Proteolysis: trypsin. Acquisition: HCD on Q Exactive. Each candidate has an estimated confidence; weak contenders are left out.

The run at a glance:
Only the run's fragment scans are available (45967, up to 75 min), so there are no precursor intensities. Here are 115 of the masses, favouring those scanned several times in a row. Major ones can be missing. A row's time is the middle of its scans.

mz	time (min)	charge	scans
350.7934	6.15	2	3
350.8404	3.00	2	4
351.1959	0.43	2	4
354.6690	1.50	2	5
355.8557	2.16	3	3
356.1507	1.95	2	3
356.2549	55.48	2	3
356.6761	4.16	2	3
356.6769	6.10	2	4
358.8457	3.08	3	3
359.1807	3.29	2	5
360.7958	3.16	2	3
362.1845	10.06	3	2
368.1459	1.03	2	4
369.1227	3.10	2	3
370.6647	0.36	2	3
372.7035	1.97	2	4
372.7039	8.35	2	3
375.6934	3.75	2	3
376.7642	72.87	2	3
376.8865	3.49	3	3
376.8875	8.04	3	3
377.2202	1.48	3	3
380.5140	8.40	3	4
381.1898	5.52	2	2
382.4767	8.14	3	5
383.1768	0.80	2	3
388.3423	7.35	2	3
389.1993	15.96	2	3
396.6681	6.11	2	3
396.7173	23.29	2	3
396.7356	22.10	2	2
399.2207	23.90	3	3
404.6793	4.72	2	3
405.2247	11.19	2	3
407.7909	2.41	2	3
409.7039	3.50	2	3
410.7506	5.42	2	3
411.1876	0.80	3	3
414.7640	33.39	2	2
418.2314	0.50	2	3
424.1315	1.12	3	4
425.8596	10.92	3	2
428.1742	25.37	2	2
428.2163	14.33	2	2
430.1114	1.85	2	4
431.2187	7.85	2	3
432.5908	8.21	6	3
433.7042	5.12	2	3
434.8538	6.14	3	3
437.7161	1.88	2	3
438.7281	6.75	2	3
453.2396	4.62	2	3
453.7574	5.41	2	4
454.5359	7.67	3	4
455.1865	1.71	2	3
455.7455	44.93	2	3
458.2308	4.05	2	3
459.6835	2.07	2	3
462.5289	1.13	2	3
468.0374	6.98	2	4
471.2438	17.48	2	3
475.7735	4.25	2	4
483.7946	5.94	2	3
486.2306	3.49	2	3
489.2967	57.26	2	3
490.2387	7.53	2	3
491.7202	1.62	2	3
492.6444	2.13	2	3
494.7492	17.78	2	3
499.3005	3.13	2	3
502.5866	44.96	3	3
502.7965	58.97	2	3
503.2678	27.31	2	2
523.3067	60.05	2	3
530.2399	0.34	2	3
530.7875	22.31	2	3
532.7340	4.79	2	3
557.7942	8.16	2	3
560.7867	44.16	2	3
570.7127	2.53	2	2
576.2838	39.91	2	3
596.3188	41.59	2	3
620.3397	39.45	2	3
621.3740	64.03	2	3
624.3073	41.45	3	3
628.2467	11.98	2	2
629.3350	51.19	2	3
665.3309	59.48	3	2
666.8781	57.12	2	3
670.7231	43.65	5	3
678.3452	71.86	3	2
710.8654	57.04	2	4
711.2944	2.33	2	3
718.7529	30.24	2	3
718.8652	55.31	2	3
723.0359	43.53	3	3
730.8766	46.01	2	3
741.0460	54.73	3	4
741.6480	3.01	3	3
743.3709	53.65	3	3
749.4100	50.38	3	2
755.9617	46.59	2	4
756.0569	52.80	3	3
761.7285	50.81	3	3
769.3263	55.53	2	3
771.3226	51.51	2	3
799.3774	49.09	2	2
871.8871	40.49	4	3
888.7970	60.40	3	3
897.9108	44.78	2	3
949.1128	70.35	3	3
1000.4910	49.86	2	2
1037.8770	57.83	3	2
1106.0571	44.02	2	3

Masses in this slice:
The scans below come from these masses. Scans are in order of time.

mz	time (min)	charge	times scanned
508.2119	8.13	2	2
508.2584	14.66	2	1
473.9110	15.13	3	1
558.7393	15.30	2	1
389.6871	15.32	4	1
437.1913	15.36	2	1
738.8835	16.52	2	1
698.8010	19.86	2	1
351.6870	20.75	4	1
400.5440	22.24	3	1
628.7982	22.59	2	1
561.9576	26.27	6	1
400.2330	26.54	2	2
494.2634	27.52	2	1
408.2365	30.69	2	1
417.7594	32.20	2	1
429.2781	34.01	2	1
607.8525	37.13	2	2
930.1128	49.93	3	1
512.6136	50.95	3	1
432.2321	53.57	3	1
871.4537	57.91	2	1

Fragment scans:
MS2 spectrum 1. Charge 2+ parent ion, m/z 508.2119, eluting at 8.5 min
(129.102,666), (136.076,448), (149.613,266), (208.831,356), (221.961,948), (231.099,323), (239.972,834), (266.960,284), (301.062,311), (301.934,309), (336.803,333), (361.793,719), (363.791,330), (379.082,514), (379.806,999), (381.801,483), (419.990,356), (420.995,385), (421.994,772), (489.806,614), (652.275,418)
Candidate sequences: no peptide assigned

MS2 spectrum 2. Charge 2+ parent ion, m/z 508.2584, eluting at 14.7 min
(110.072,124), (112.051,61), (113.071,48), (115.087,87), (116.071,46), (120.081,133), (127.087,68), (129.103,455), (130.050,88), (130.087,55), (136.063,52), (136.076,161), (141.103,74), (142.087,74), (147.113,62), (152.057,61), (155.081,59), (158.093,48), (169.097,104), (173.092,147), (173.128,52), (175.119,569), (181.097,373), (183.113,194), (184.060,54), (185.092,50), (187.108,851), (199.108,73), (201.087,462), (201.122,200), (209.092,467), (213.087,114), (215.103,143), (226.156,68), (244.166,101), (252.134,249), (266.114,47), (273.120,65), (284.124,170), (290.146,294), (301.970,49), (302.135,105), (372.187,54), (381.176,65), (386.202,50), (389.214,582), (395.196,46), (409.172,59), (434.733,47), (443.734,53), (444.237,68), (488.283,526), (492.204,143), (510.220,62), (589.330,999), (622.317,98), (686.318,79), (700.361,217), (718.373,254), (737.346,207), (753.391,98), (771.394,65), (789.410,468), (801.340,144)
Candidate sequences:
1. EPAETVVDR, probability 99%
Matched peaks:
175.12  y1 +R
290.15  y2 +D
389.21  y3 +V
488.28  y4 +V
589.33  y5 +T
718.37  y6 +E
789.41  y7 +A
443.73  y8²⁺ +P
158.09  y1-NH3
273.12  y2-NH3
372.19  y3-NH3
700.36  y6-H2O
771.39  y7-H2O
386.20  y7-H2O²⁺
434.73  y8-H2O²⁺
209.09  b2-H2O
409.17  b4-H2O
510.22  b5-H2O
199.11  a2
141.10  int. PA-CO
169.10  int. PA
173.09  int. AE-CO
173.13  int. TV-CO
183.11  int. TV-H2O
187.11  int. VD-CO
201.09  int. AE
201.12  int. TV
215.10  int. VD
284.12  int. AET-H2O
302.14  int. AET

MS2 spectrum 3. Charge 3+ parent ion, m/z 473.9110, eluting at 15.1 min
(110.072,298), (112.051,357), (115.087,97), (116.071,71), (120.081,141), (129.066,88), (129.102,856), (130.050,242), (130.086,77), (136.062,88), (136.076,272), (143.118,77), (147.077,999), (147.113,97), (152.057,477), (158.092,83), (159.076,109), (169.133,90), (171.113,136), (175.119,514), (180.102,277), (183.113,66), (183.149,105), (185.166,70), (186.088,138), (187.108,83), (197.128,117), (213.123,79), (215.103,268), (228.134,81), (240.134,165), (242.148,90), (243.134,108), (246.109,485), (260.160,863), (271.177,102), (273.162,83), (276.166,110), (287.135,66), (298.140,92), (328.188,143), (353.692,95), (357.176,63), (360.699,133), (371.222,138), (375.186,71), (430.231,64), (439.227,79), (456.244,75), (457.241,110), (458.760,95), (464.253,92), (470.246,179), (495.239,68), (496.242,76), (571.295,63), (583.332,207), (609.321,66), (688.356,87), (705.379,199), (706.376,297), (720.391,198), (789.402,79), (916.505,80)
Candidate sequences:
1. LM(+15.99)ENPVHLASHR, probability 90%
Matched peaks:
175.12  y1 +R
470.25  y4 +ASH
583.33  y5 +L
720.39  y6 +H
360.70  y6²⁺
916.51  y8 +PV
458.76  y8²⁺
158.09  y1-NH3
571.30  y10-H2O²⁺
197.13  b2-CH4SO
110.07  imm(H)

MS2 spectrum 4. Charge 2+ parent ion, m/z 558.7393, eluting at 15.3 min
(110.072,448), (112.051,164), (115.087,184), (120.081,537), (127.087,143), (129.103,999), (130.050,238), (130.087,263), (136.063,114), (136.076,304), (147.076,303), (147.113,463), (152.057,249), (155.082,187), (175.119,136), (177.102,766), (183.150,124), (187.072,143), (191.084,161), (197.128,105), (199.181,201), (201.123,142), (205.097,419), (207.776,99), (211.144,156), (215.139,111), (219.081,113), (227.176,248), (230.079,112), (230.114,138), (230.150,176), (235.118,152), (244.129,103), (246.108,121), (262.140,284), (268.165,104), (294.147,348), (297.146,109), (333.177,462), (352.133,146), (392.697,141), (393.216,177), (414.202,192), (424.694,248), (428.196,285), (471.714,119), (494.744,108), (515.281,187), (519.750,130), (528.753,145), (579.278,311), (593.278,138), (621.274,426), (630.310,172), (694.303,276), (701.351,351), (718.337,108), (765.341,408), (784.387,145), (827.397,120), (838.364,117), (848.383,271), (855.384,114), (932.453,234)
Candidate sequences:
1. GFM(+15.99)ADGEVM(+15.99)K, probability 99%
Matched peaks:
147.11  y1 +K
294.15  y2 +M(+15.99)
393.22  y3 +V
579.28  y5 +GE
694.30  y6 +D
765.34  y7 +A
205.10  b2 +GF
352.13  b3 +M(+15.99)
129.10  y1-H2O
130.09  y1-NH3
230.15  y2-CH4SO
515.28  y5-CH4SO
630.31  y6-CH4SO
848.38  y8-CH4SO
177.10  a2
120.08  imm(F)

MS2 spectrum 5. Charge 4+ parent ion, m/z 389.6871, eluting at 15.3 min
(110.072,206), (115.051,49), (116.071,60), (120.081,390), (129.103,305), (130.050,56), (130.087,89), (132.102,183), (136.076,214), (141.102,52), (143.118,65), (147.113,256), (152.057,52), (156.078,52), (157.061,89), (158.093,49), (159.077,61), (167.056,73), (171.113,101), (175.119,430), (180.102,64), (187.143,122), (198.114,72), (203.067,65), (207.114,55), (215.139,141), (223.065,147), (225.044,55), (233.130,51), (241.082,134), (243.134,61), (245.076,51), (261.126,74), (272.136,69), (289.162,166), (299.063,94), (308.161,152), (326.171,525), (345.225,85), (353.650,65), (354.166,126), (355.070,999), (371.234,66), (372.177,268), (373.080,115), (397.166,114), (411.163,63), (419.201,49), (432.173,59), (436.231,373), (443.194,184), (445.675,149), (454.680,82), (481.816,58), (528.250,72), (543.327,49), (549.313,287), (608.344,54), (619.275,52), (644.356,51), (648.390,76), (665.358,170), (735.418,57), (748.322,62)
Candidate sequences:
1. SDETHNHSVLFNR, probability 99%
Matched peaks:
175.12  y1 +R
289.16  y2 +N
436.23  y3 +F
549.31  y4 +L
648.39  y5 +V
735.42  y6 +S
203.07  b2 +SD
411.16  b7²⁺
454.68  b8²⁺ +S
158.09  y1-NH3
272.14  y2-NH3
419.20  y3-NH3
445.68  b8-H2O²⁺
110.07  imm(H)
120.08  imm(F)

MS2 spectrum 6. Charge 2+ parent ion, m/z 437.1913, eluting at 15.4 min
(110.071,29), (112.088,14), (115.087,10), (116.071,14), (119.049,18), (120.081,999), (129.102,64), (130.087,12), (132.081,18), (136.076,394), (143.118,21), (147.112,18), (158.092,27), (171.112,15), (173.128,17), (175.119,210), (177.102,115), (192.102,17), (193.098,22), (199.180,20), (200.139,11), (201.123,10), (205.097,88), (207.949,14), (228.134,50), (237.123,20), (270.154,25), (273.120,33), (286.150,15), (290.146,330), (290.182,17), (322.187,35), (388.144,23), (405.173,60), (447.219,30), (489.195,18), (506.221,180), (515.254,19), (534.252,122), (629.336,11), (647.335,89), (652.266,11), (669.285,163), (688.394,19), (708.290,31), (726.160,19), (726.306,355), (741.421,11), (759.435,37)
Candidate sequences:
1. FGYTDDR, probability 99%
Matched peaks:
175.12  y1 +R
290.15  y2 +D
405.17  y3 +D
506.22  y4 +T
669.29  y5 +Y
726.31  y6 +G
205.10  b2 +FG
158.09  y1-NH3
273.12  y2-NH3
388.14  y3-NH3
489.20  y4-NH3
708.29  y6-H2O
177.10  a2
112.09  imm(R-NH3)
120.08  imm(F)
136.08  imm(Y)

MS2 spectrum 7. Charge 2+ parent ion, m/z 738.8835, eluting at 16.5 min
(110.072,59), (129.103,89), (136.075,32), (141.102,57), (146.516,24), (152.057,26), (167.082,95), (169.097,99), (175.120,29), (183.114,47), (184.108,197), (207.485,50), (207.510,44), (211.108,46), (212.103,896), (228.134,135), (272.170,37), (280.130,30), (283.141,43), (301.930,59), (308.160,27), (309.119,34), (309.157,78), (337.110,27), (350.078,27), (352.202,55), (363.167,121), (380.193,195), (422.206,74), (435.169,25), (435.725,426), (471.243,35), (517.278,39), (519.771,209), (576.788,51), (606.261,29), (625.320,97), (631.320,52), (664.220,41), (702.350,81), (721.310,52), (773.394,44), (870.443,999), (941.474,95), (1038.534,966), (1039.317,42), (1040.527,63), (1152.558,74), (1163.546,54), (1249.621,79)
Candidate sequences:
1. LNPNPAPAANSSAPR, probability 99%
Matched peaks:
175.12  y1 +R
272.17  y2 +P
517.28  y5 +SSA
631.32  y6 +N
702.35  y7 +A
773.39  y8 +A
870.44  y9 +P
435.73  y9²⁺
941.47  y10 +A
471.24  y10²⁺
1038.53  y11 +P
519.77  y11²⁺
1152.56  y12 +N
576.79  y12²⁺
1249.62  y13 +P
625.32  y13²⁺
228.13  b2 +LN
211.11  b2-NH3
308.16  b3-NH3
422.21  b4-NH3
141.10  int. PA-CO
169.10  int. PA
184.11  int. NP-CO
212.10  int. NP
283.14  int. NPA
309.16  int. PNP
380.19  int. PNPA

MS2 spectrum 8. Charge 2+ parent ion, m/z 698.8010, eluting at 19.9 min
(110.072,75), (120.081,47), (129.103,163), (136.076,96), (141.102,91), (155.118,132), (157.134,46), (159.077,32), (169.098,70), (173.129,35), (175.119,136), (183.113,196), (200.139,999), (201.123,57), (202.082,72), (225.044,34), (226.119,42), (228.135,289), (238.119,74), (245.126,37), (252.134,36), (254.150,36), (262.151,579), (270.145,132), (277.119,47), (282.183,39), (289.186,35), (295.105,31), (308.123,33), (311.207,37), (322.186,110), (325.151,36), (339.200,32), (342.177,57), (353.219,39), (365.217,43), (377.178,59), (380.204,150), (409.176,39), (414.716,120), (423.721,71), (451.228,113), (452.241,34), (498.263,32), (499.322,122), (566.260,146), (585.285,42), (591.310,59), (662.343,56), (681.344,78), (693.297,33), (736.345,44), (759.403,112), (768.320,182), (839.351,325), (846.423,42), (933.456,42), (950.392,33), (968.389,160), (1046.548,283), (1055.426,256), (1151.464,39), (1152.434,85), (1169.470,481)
Candidate sequences:
1. NINSEASDDEFR, probability 99%
Matched peaks:
175.12  y1 +R
322.19  y2 +F
451.23  y3 +E
566.26  y4 +D
768.32  y6 +SD
839.35  y7 +A
968.39  y8 +E
1055.43  y9 +S
1169.47  y10 +N
228.14  b2 +NI
342.18  b3 +N
950.39  y8-H2O
1151.46  y10-H2O
1152.43  y10-NH3
325.15  b3-NH3
200.14  a2
159.08  int. AS
202.08  int. NS
277.12  int. EF
120.08  imm(F)

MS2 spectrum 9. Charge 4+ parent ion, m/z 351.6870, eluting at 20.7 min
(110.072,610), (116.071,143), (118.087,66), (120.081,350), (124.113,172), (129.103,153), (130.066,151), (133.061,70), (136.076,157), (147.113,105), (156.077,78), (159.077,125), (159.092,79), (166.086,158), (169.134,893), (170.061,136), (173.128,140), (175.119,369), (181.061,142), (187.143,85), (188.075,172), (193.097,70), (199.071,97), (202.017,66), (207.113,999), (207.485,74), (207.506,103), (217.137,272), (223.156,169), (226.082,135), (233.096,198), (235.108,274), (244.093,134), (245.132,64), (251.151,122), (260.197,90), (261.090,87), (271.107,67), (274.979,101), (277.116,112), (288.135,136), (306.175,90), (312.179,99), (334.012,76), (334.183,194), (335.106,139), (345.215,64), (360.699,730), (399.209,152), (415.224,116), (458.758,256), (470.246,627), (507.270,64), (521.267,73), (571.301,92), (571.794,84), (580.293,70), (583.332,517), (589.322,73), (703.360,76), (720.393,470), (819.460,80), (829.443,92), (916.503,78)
Compared with scan 3, this peptide measures about 15.99 Da lighter. Recurring here: that scan's y1, y4, y5, y6, y6²⁺, y8 and y8²⁺.
Candidate sequences:
1. LMENPVHLASHR, probability 99%
Matched peaks:
175.12  y1 +R
312.18  y2 +H
399.21  y3 +S
470.25  y4 +A
583.33  y5 +L
720.39  y6 +H
360.70  y6²⁺
819.46  y7 +V
916.50  y8 +P
458.76  y8²⁺
306.18  y8³⁺
245.13  b2 +LM
703.36  y6-NH3
507.27  y9-NH3²⁺
571.30  y10-H2O²⁺
571.79  y10-NH3²⁺
217.14  a2
110.07  imm(H)

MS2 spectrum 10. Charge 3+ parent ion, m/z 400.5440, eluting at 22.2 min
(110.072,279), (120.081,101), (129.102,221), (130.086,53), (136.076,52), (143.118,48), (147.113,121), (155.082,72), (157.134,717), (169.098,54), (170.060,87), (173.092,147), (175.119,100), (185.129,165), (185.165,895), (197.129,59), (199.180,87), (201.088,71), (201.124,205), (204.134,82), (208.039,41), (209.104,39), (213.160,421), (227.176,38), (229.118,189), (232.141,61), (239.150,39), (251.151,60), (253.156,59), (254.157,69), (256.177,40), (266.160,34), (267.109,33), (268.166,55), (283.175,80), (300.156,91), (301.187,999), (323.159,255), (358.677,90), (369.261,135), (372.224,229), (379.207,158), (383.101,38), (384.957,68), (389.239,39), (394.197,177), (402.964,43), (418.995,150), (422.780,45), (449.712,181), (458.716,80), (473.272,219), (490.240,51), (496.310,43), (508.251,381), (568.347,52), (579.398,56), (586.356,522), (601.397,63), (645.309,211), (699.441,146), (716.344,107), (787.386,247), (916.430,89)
Candidate sequences:
1. AIVEAAHEFGR, probability 99%
Matched peaks:
175.12  y1 +R
232.14  y2 +G
379.21  y3 +F
508.25  y4 +E
645.31  y5 +H
323.16  y5²⁺
716.34  y6 +A
358.68  y6²⁺
787.39  y7 +A
394.20  y7²⁺
916.43  y8 +E
458.72  y8²⁺
185.13  b2 +AI
490.24  y4-H2O
449.71  y8-H2O²⁺
157.13  a2
300.16  int. VEA
110.07  imm(H)
120.08  imm(F)

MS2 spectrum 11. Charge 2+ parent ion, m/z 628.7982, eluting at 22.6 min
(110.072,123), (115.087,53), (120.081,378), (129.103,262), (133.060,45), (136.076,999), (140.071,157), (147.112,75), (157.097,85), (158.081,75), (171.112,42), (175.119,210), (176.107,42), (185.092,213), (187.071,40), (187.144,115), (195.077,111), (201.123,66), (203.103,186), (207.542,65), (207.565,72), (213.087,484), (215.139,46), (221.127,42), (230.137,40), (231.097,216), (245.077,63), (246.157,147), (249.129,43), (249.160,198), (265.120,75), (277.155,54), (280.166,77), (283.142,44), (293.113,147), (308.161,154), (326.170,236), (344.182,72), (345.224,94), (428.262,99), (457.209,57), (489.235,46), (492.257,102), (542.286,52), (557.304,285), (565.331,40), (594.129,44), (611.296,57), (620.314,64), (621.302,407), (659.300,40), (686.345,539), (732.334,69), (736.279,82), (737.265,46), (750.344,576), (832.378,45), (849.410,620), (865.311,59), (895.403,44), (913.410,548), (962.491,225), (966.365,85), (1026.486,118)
Candidate sequences:
1. ETLYEEM(+15.99)VAR, probability 99%
Matched peaks:
175.12  y1 +R
246.16  y2 +A
345.22  y3 +V
492.26  y4 +M(+15.99)
621.30  y5 +E
750.34  y6 +E
913.41  y7 +Y
457.21  y7²⁺
1026.49  y8 +L
231.10  b2 +ET
344.18  b3 +L
428.26  y4-CH4SO
557.30  y5-CH4SO
686.35  y6-CH4SO
732.33  y6-H2O
849.41  y7-CH4SO
895.40  y7-H2O
962.49  y8-CH4SO
213.09  b2-H2O
326.17  b3-H2O
489.24  b4-H2O
203.10  a2
171.11  int. VA
187.14  int. TL-CO
215.14  int. TL
249.16  int. LY-CO
265.12  int. YE-CO
277.16  int. LY
293.11  int. YE
136.08  imm(Y)

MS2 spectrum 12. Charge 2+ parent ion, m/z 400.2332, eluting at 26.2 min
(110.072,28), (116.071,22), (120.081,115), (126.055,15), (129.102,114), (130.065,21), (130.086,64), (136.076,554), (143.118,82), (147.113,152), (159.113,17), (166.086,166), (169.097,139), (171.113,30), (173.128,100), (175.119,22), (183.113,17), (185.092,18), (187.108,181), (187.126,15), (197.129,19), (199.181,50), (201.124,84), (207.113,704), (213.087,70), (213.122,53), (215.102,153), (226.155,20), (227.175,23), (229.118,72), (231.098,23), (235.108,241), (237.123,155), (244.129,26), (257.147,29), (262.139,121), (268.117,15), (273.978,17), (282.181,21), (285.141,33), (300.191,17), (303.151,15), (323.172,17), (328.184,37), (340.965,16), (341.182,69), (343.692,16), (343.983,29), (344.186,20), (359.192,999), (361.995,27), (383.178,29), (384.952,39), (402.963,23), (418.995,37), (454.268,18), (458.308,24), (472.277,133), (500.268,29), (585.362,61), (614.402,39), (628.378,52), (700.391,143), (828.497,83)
Candidate sequences:
1. VDIIPDK, probability 99%
Matched peaks:
147.11  y1 +K
262.14  y2 +D
359.19  y3 +P
472.28  y4 +I
585.36  y5 +I
700.39  y6 +D
215.10  b2 +VD
328.18  b3 +I
129.10  y1-H2O
130.09  y1-NH3
244.13  y2-H2O
341.18  y3-H2O
454.27  y4-H2O
187.11  a2
300.19  a3

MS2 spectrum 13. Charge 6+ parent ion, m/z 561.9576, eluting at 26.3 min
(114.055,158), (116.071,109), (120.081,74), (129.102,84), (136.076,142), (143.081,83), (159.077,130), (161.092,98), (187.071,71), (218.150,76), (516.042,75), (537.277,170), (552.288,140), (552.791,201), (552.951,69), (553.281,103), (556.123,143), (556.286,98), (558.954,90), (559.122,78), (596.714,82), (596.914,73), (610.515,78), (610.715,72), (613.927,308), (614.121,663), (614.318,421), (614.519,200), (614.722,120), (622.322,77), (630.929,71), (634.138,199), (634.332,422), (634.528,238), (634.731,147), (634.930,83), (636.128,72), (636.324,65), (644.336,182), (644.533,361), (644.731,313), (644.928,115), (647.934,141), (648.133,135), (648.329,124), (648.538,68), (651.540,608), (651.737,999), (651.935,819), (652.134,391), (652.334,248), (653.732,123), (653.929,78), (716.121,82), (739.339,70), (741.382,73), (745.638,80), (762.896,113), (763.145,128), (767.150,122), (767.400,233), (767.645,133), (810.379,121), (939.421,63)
Candidate sequences: no confident match

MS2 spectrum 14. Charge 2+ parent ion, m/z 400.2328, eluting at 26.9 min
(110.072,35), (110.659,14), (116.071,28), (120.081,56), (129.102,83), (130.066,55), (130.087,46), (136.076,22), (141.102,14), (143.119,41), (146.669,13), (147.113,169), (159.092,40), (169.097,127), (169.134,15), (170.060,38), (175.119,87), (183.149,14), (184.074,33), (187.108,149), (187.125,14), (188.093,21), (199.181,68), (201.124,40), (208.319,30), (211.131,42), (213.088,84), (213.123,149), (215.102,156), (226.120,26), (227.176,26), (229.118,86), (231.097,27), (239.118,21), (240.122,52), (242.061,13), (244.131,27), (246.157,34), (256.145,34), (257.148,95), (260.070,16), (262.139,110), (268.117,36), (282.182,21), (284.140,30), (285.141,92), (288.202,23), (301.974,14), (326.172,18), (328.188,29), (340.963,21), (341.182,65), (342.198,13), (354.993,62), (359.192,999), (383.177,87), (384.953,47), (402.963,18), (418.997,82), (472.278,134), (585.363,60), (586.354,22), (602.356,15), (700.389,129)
The same precursor as scan 12. Shared peaks include that scan's b2, b3, y1, y2, y3, y4, y5 and y6.
Candidate sequences:
1. VDIIPDK, probability 99%
Matched peaks:
147.11  y1 +K
262.14  y2 +D
359.19  y3 +P
472.28  y4 +I
585.36  y5 +I
700.39  y6 +D
215.10  b2 +VD
328.19  b3 +I
129.10  y1-H2O
130.09  y1-NH3
244.13  y2-H2O
341.18  y3-H2O
187.11  a2
199.18  int. II-CO
201.12  int. DI-CO
213.09  int. PD
227.18  int. II
229.12  int. DI
326.17  int. IPD

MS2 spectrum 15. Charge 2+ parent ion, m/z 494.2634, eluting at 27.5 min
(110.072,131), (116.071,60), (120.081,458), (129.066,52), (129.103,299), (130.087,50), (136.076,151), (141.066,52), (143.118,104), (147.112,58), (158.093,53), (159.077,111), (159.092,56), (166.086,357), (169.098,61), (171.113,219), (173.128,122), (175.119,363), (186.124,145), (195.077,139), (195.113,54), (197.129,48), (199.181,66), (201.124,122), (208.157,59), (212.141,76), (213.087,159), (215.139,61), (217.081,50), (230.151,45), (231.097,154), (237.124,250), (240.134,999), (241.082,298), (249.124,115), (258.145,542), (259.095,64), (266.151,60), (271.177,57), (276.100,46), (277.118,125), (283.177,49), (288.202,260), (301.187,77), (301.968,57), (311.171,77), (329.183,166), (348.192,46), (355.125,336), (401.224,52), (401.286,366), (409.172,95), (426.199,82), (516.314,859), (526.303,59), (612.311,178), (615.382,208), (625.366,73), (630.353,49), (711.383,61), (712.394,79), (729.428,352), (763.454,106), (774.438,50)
Candidate sequences:
1. EENVDILR, probability 99%
Matched peaks:
175.12  y1 +R
288.20  y2 +L
401.29  y3 +I
516.31  y4 +D
615.38  y5 +V
729.43  y6 +N
259.10  b2 +EE
158.09  y1-NH3
271.18  y2-NH3
712.39  y6-NH3
241.08  b2-H2O
355.13  b3-H2O
231.10  a2

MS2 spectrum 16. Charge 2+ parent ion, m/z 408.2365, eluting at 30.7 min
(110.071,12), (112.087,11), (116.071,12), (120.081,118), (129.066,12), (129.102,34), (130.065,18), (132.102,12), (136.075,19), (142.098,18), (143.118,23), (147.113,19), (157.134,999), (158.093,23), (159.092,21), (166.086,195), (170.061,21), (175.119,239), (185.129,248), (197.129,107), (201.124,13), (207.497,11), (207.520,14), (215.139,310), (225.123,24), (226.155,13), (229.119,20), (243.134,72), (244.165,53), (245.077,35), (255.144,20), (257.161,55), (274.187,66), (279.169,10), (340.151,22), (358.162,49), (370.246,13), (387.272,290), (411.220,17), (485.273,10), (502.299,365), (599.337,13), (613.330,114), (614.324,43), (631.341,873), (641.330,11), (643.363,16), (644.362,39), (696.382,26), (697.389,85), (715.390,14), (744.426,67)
Candidate sequences:
1. ALEDLVR, probability 99%
Matched peaks:
175.12  y1 +R
274.19  y2 +V
387.27  y3 +L
502.30  y4 +D
631.34  y5 +E
744.43  y6 +L
185.13  b2 +AL
158.09  y1-NH3
257.16  y2-NH3
370.25  y3-NH3
485.27  y4-NH3
613.33  y5-H2O
157.13  a2
201.12  int. DL-CO
215.14  int. LE-CO
225.12  int. LE-H2O
229.12  int. DL
243.13  int. LE
245.08  int. ED
340.15  int. LED-H2O
358.16  int. LED
112.09  imm(R-NH3)

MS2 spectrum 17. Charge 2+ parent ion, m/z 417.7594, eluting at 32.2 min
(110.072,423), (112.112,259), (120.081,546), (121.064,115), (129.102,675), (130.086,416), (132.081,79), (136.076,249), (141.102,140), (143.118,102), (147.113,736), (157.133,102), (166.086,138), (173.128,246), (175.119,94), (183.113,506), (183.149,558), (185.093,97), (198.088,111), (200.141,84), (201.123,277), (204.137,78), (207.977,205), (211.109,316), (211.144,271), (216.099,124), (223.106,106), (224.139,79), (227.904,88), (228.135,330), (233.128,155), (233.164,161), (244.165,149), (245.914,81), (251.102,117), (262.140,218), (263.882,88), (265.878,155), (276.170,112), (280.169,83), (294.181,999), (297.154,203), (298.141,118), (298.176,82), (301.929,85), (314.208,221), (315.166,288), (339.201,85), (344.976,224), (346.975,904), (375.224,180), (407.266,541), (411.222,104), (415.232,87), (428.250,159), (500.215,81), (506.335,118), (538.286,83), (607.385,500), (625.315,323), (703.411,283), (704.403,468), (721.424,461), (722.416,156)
Candidate sequences:
1. LNTVIFK, probability 99%
Matched peaks:
147.11  y1 +K
294.18  y2 +F
407.27  y3 +I
506.34  y4 +V
607.39  y5 +T
721.42  y6 +N
228.14  b2 +LN
428.25  b4 +TV
129.10  y1-H2O
130.09  y1-NH3
276.17  y2-H2O
703.41  y6-H2O
704.40  y6-NH3
211.11  b2-NH3
411.22  b4-NH3
200.14  a2
297.15  int. NTV-H2O
314.21  int. TVI
315.17  int. NTV
120.08  imm(F)

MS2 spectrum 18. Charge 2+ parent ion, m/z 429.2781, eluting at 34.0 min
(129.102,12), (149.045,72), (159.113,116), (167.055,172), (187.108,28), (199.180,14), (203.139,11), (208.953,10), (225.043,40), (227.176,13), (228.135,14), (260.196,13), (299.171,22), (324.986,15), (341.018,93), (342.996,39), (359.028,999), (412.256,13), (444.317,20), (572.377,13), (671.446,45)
Candidate sequences:
1. SVVQAILK, probability 90%
Matched peaks:
260.20  y2 +LK
444.32  y4 +AI
572.38  y5 +Q
671.45  y6 +V
187.11  b2 +SV
129.10  y1-H2O
159.11  a2

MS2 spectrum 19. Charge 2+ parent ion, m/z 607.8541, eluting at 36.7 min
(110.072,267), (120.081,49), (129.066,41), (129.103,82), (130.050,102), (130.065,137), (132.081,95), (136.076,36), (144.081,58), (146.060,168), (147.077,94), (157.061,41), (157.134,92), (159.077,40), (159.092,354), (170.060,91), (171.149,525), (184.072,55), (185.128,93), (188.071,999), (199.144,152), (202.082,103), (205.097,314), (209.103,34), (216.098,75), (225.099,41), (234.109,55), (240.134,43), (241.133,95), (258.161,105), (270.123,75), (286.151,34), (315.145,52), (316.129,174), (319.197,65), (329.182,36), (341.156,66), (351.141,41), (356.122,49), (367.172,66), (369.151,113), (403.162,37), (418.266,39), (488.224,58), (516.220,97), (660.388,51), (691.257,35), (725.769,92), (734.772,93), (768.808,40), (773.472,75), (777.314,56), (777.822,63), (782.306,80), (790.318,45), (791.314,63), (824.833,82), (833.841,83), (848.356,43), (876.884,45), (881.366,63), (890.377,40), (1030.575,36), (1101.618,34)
Candidate sequences:
1. IAEQLELVTAK, probability 90%
Matched peaks:
319.20  y3 +TAK
418.27  y4 +V
660.39  y6 +EL
773.47  y7 +L
1030.58  y9 +EQ
1101.62  y10 +A
185.13  b2 +IA
129.10  y1-H2O
157.13  a2

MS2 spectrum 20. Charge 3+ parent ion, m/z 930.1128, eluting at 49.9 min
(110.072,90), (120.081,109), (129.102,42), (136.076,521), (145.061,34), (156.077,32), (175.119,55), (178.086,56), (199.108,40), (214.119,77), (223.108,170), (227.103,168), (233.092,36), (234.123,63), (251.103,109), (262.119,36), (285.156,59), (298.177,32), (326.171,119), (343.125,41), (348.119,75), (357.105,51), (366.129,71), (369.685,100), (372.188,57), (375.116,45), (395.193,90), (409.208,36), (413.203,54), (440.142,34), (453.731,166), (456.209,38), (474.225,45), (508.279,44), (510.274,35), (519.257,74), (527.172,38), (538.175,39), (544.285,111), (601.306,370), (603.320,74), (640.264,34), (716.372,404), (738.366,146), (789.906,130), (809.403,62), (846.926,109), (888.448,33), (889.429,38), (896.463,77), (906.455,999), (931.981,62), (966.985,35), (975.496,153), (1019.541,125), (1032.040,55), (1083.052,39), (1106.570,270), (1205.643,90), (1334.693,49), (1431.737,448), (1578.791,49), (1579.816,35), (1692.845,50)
Candidate sequences:
1. YSDN(+0.98)GSTLSAVNFPEVSLPAHGPNASR, probability 90%
Matched peaks:
175.12  y1 +R
544.29  y5
601.31  y6 +G
738.37  y7 +H
369.69  y7²⁺
809.40  y8 +A
906.46  y9 +P
453.73  y9²⁺
1019.54  y10 +L
510.27  y10²⁺
1106.57  y11 +S
1205.64  y12 +V
603.32  y12²⁺
1334.69  y13 +E
1431.74  y14 +P
716.37  y14²⁺
1578.79  y15 +F
789.91  y15²⁺
1692.85  y16 +N
846.93  y16²⁺
896.46  y17²⁺ +V
931.98  y18²⁺ +A
975.50  y19²⁺ +S
1032.04  y20²⁺ +L
251.10  b2 +YS
366.13  b3 +D
538.18  b5 +N(+0.98)G
888.45  y9-H2O
889.43  y9-NH3
966.99  y19-NH3²⁺
233.09  b2-H2O
348.12  b3-H2O
223.11  a2
145.06  int. GS
199.11  int. PE-CO
214.12  int. VN
227.10  int. PE
234.12  int. NF-CO
262.12  int. NF
285.16  int. AVN
298.18  int. SLP
326.17  int. PEV
372.19  int. SAVN
375.12  int. SDN(+0.98)G
413.20  int. PEVS
110.07  imm(H)
120.08  imm(F)
136.08  imm(Y)

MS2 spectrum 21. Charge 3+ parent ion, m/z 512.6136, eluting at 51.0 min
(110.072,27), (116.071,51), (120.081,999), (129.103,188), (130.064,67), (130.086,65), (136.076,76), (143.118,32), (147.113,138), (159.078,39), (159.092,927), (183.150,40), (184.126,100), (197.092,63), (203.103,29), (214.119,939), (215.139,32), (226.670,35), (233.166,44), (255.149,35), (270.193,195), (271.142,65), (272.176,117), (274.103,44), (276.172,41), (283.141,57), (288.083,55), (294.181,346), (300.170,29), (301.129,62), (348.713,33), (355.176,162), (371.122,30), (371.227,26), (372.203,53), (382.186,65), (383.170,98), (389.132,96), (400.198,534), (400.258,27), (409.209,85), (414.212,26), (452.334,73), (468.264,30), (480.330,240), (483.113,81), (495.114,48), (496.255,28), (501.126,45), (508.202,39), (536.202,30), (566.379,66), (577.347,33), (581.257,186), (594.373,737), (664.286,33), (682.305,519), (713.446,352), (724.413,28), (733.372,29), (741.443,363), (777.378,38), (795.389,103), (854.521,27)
Candidate sequences:
1. RLPLNFLTGDDFK, probability 99%
Matched peaks:
147.11  y1 +K
294.18  y2 +F
409.21  y3 +D
581.26  y5 +GD
682.31  y6 +T
795.39  y7 +L
270.19  b2 +RL
184.13  b3²⁺ +P
480.33  b4 +L
594.37  b5 +N
741.44  b6 +F
371.23  b6²⁺
854.52  b7 +L
129.10  y1-H2O
130.09  y1-NH3
276.17  y2-H2O
777.38  y7-H2O
577.35  b5-NH3
724.41  b6-NH3
452.33  a4
566.38  a5
713.45  a6
159.08  int. TG
215.14  int. LT
274.10  int. TGD
288.08  int. GDD
389.13  int. TGDD
120.08  imm(F)

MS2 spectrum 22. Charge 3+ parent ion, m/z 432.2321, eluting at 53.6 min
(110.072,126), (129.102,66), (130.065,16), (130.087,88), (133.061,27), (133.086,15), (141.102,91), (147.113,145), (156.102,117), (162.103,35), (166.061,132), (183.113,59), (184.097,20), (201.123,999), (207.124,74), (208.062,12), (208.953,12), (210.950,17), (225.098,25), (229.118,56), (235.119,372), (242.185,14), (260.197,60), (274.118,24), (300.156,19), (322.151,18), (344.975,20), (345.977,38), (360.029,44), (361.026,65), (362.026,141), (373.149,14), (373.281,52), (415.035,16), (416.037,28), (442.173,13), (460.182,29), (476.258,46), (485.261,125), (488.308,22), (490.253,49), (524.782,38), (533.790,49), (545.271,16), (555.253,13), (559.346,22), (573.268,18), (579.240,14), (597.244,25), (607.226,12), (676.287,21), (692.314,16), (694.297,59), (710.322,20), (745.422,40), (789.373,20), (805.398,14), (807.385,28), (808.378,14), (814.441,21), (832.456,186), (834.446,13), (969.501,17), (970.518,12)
Candidate sequences:
1. DIPHSWADLLK, probability 99%
Matched peaks:
147.11  y1 +K
260.20  y2 +L
373.28  y3 +L
488.31  y4 +D
559.35  y5 +A
745.42  y6 +W
832.46  y7 +S
485.26  y8²⁺ +H
533.79  y9²⁺ +P
229.12  b2 +DI
807.39  b7
129.10  y1-H2O
130.09  y1-NH3
242.19  y2-H2O
814.44  y7-H2O
476.26  y8-H2O²⁺
524.78  y9-H2O²⁺
789.37  b7-H2O
201.12  a2
207.12  int. PH-CO
225.10  int. HS
235.12  int. PH
274.12  int. SW
300.16  int. ADL
322.15  int. PHS
373.15  int. WAD
460.18  int. SWAD
694.30  int. PHSWAD
110.07  imm(H)

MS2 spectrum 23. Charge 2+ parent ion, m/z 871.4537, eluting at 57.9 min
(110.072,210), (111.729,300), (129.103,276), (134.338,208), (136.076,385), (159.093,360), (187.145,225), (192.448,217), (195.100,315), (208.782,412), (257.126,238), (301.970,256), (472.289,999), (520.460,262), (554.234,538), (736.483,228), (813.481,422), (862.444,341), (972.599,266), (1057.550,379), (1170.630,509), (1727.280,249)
Candidate sequences:
1. QAGQWLEDVEIPLSR picked at isotope +1, probability 90%
Matched peaks:
472.29  y4
813.48  y7 +VEI
1057.55  y9 +ED
1170.63  y10 +L
257.13  b3 +QAG
554.23  b5-NH3
862.44  prec-NH3²⁺
159.09  imm(W)

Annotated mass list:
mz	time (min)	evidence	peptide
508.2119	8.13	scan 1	no label
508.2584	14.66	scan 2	EPAETVVDR
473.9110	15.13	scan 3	LM(+15.99)ENPVHLASHR
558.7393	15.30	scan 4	GFM(+15.99)ADGEVM(+15.99)K
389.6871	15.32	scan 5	SDETHNHSVLFNR
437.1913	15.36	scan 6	FGYTDDR
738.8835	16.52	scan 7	LNPNPAPAANSSAPR
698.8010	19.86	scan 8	NINSEASDDEFR
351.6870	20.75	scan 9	LMENPVHLASHR
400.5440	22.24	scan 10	AIVEAAHEFGR
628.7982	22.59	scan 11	ETLYEEM(+15.99)VAR
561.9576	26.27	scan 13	no label
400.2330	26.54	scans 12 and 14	VDIIPDK
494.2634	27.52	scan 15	EENVDILR
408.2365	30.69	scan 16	ALEDLVR
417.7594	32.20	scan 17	LNTVIFK
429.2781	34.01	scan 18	SVVQAILK
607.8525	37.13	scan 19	IAEQLELVTAK
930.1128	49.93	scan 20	YSDN(+0.98)GSTLSAVNFPEVSLPAHGPNASR
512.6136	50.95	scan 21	RLPLNFLTGDDFK
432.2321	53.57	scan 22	DIPHSWADLLK
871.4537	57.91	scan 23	QAGQWLEDVEIPLSR picked at isotope +1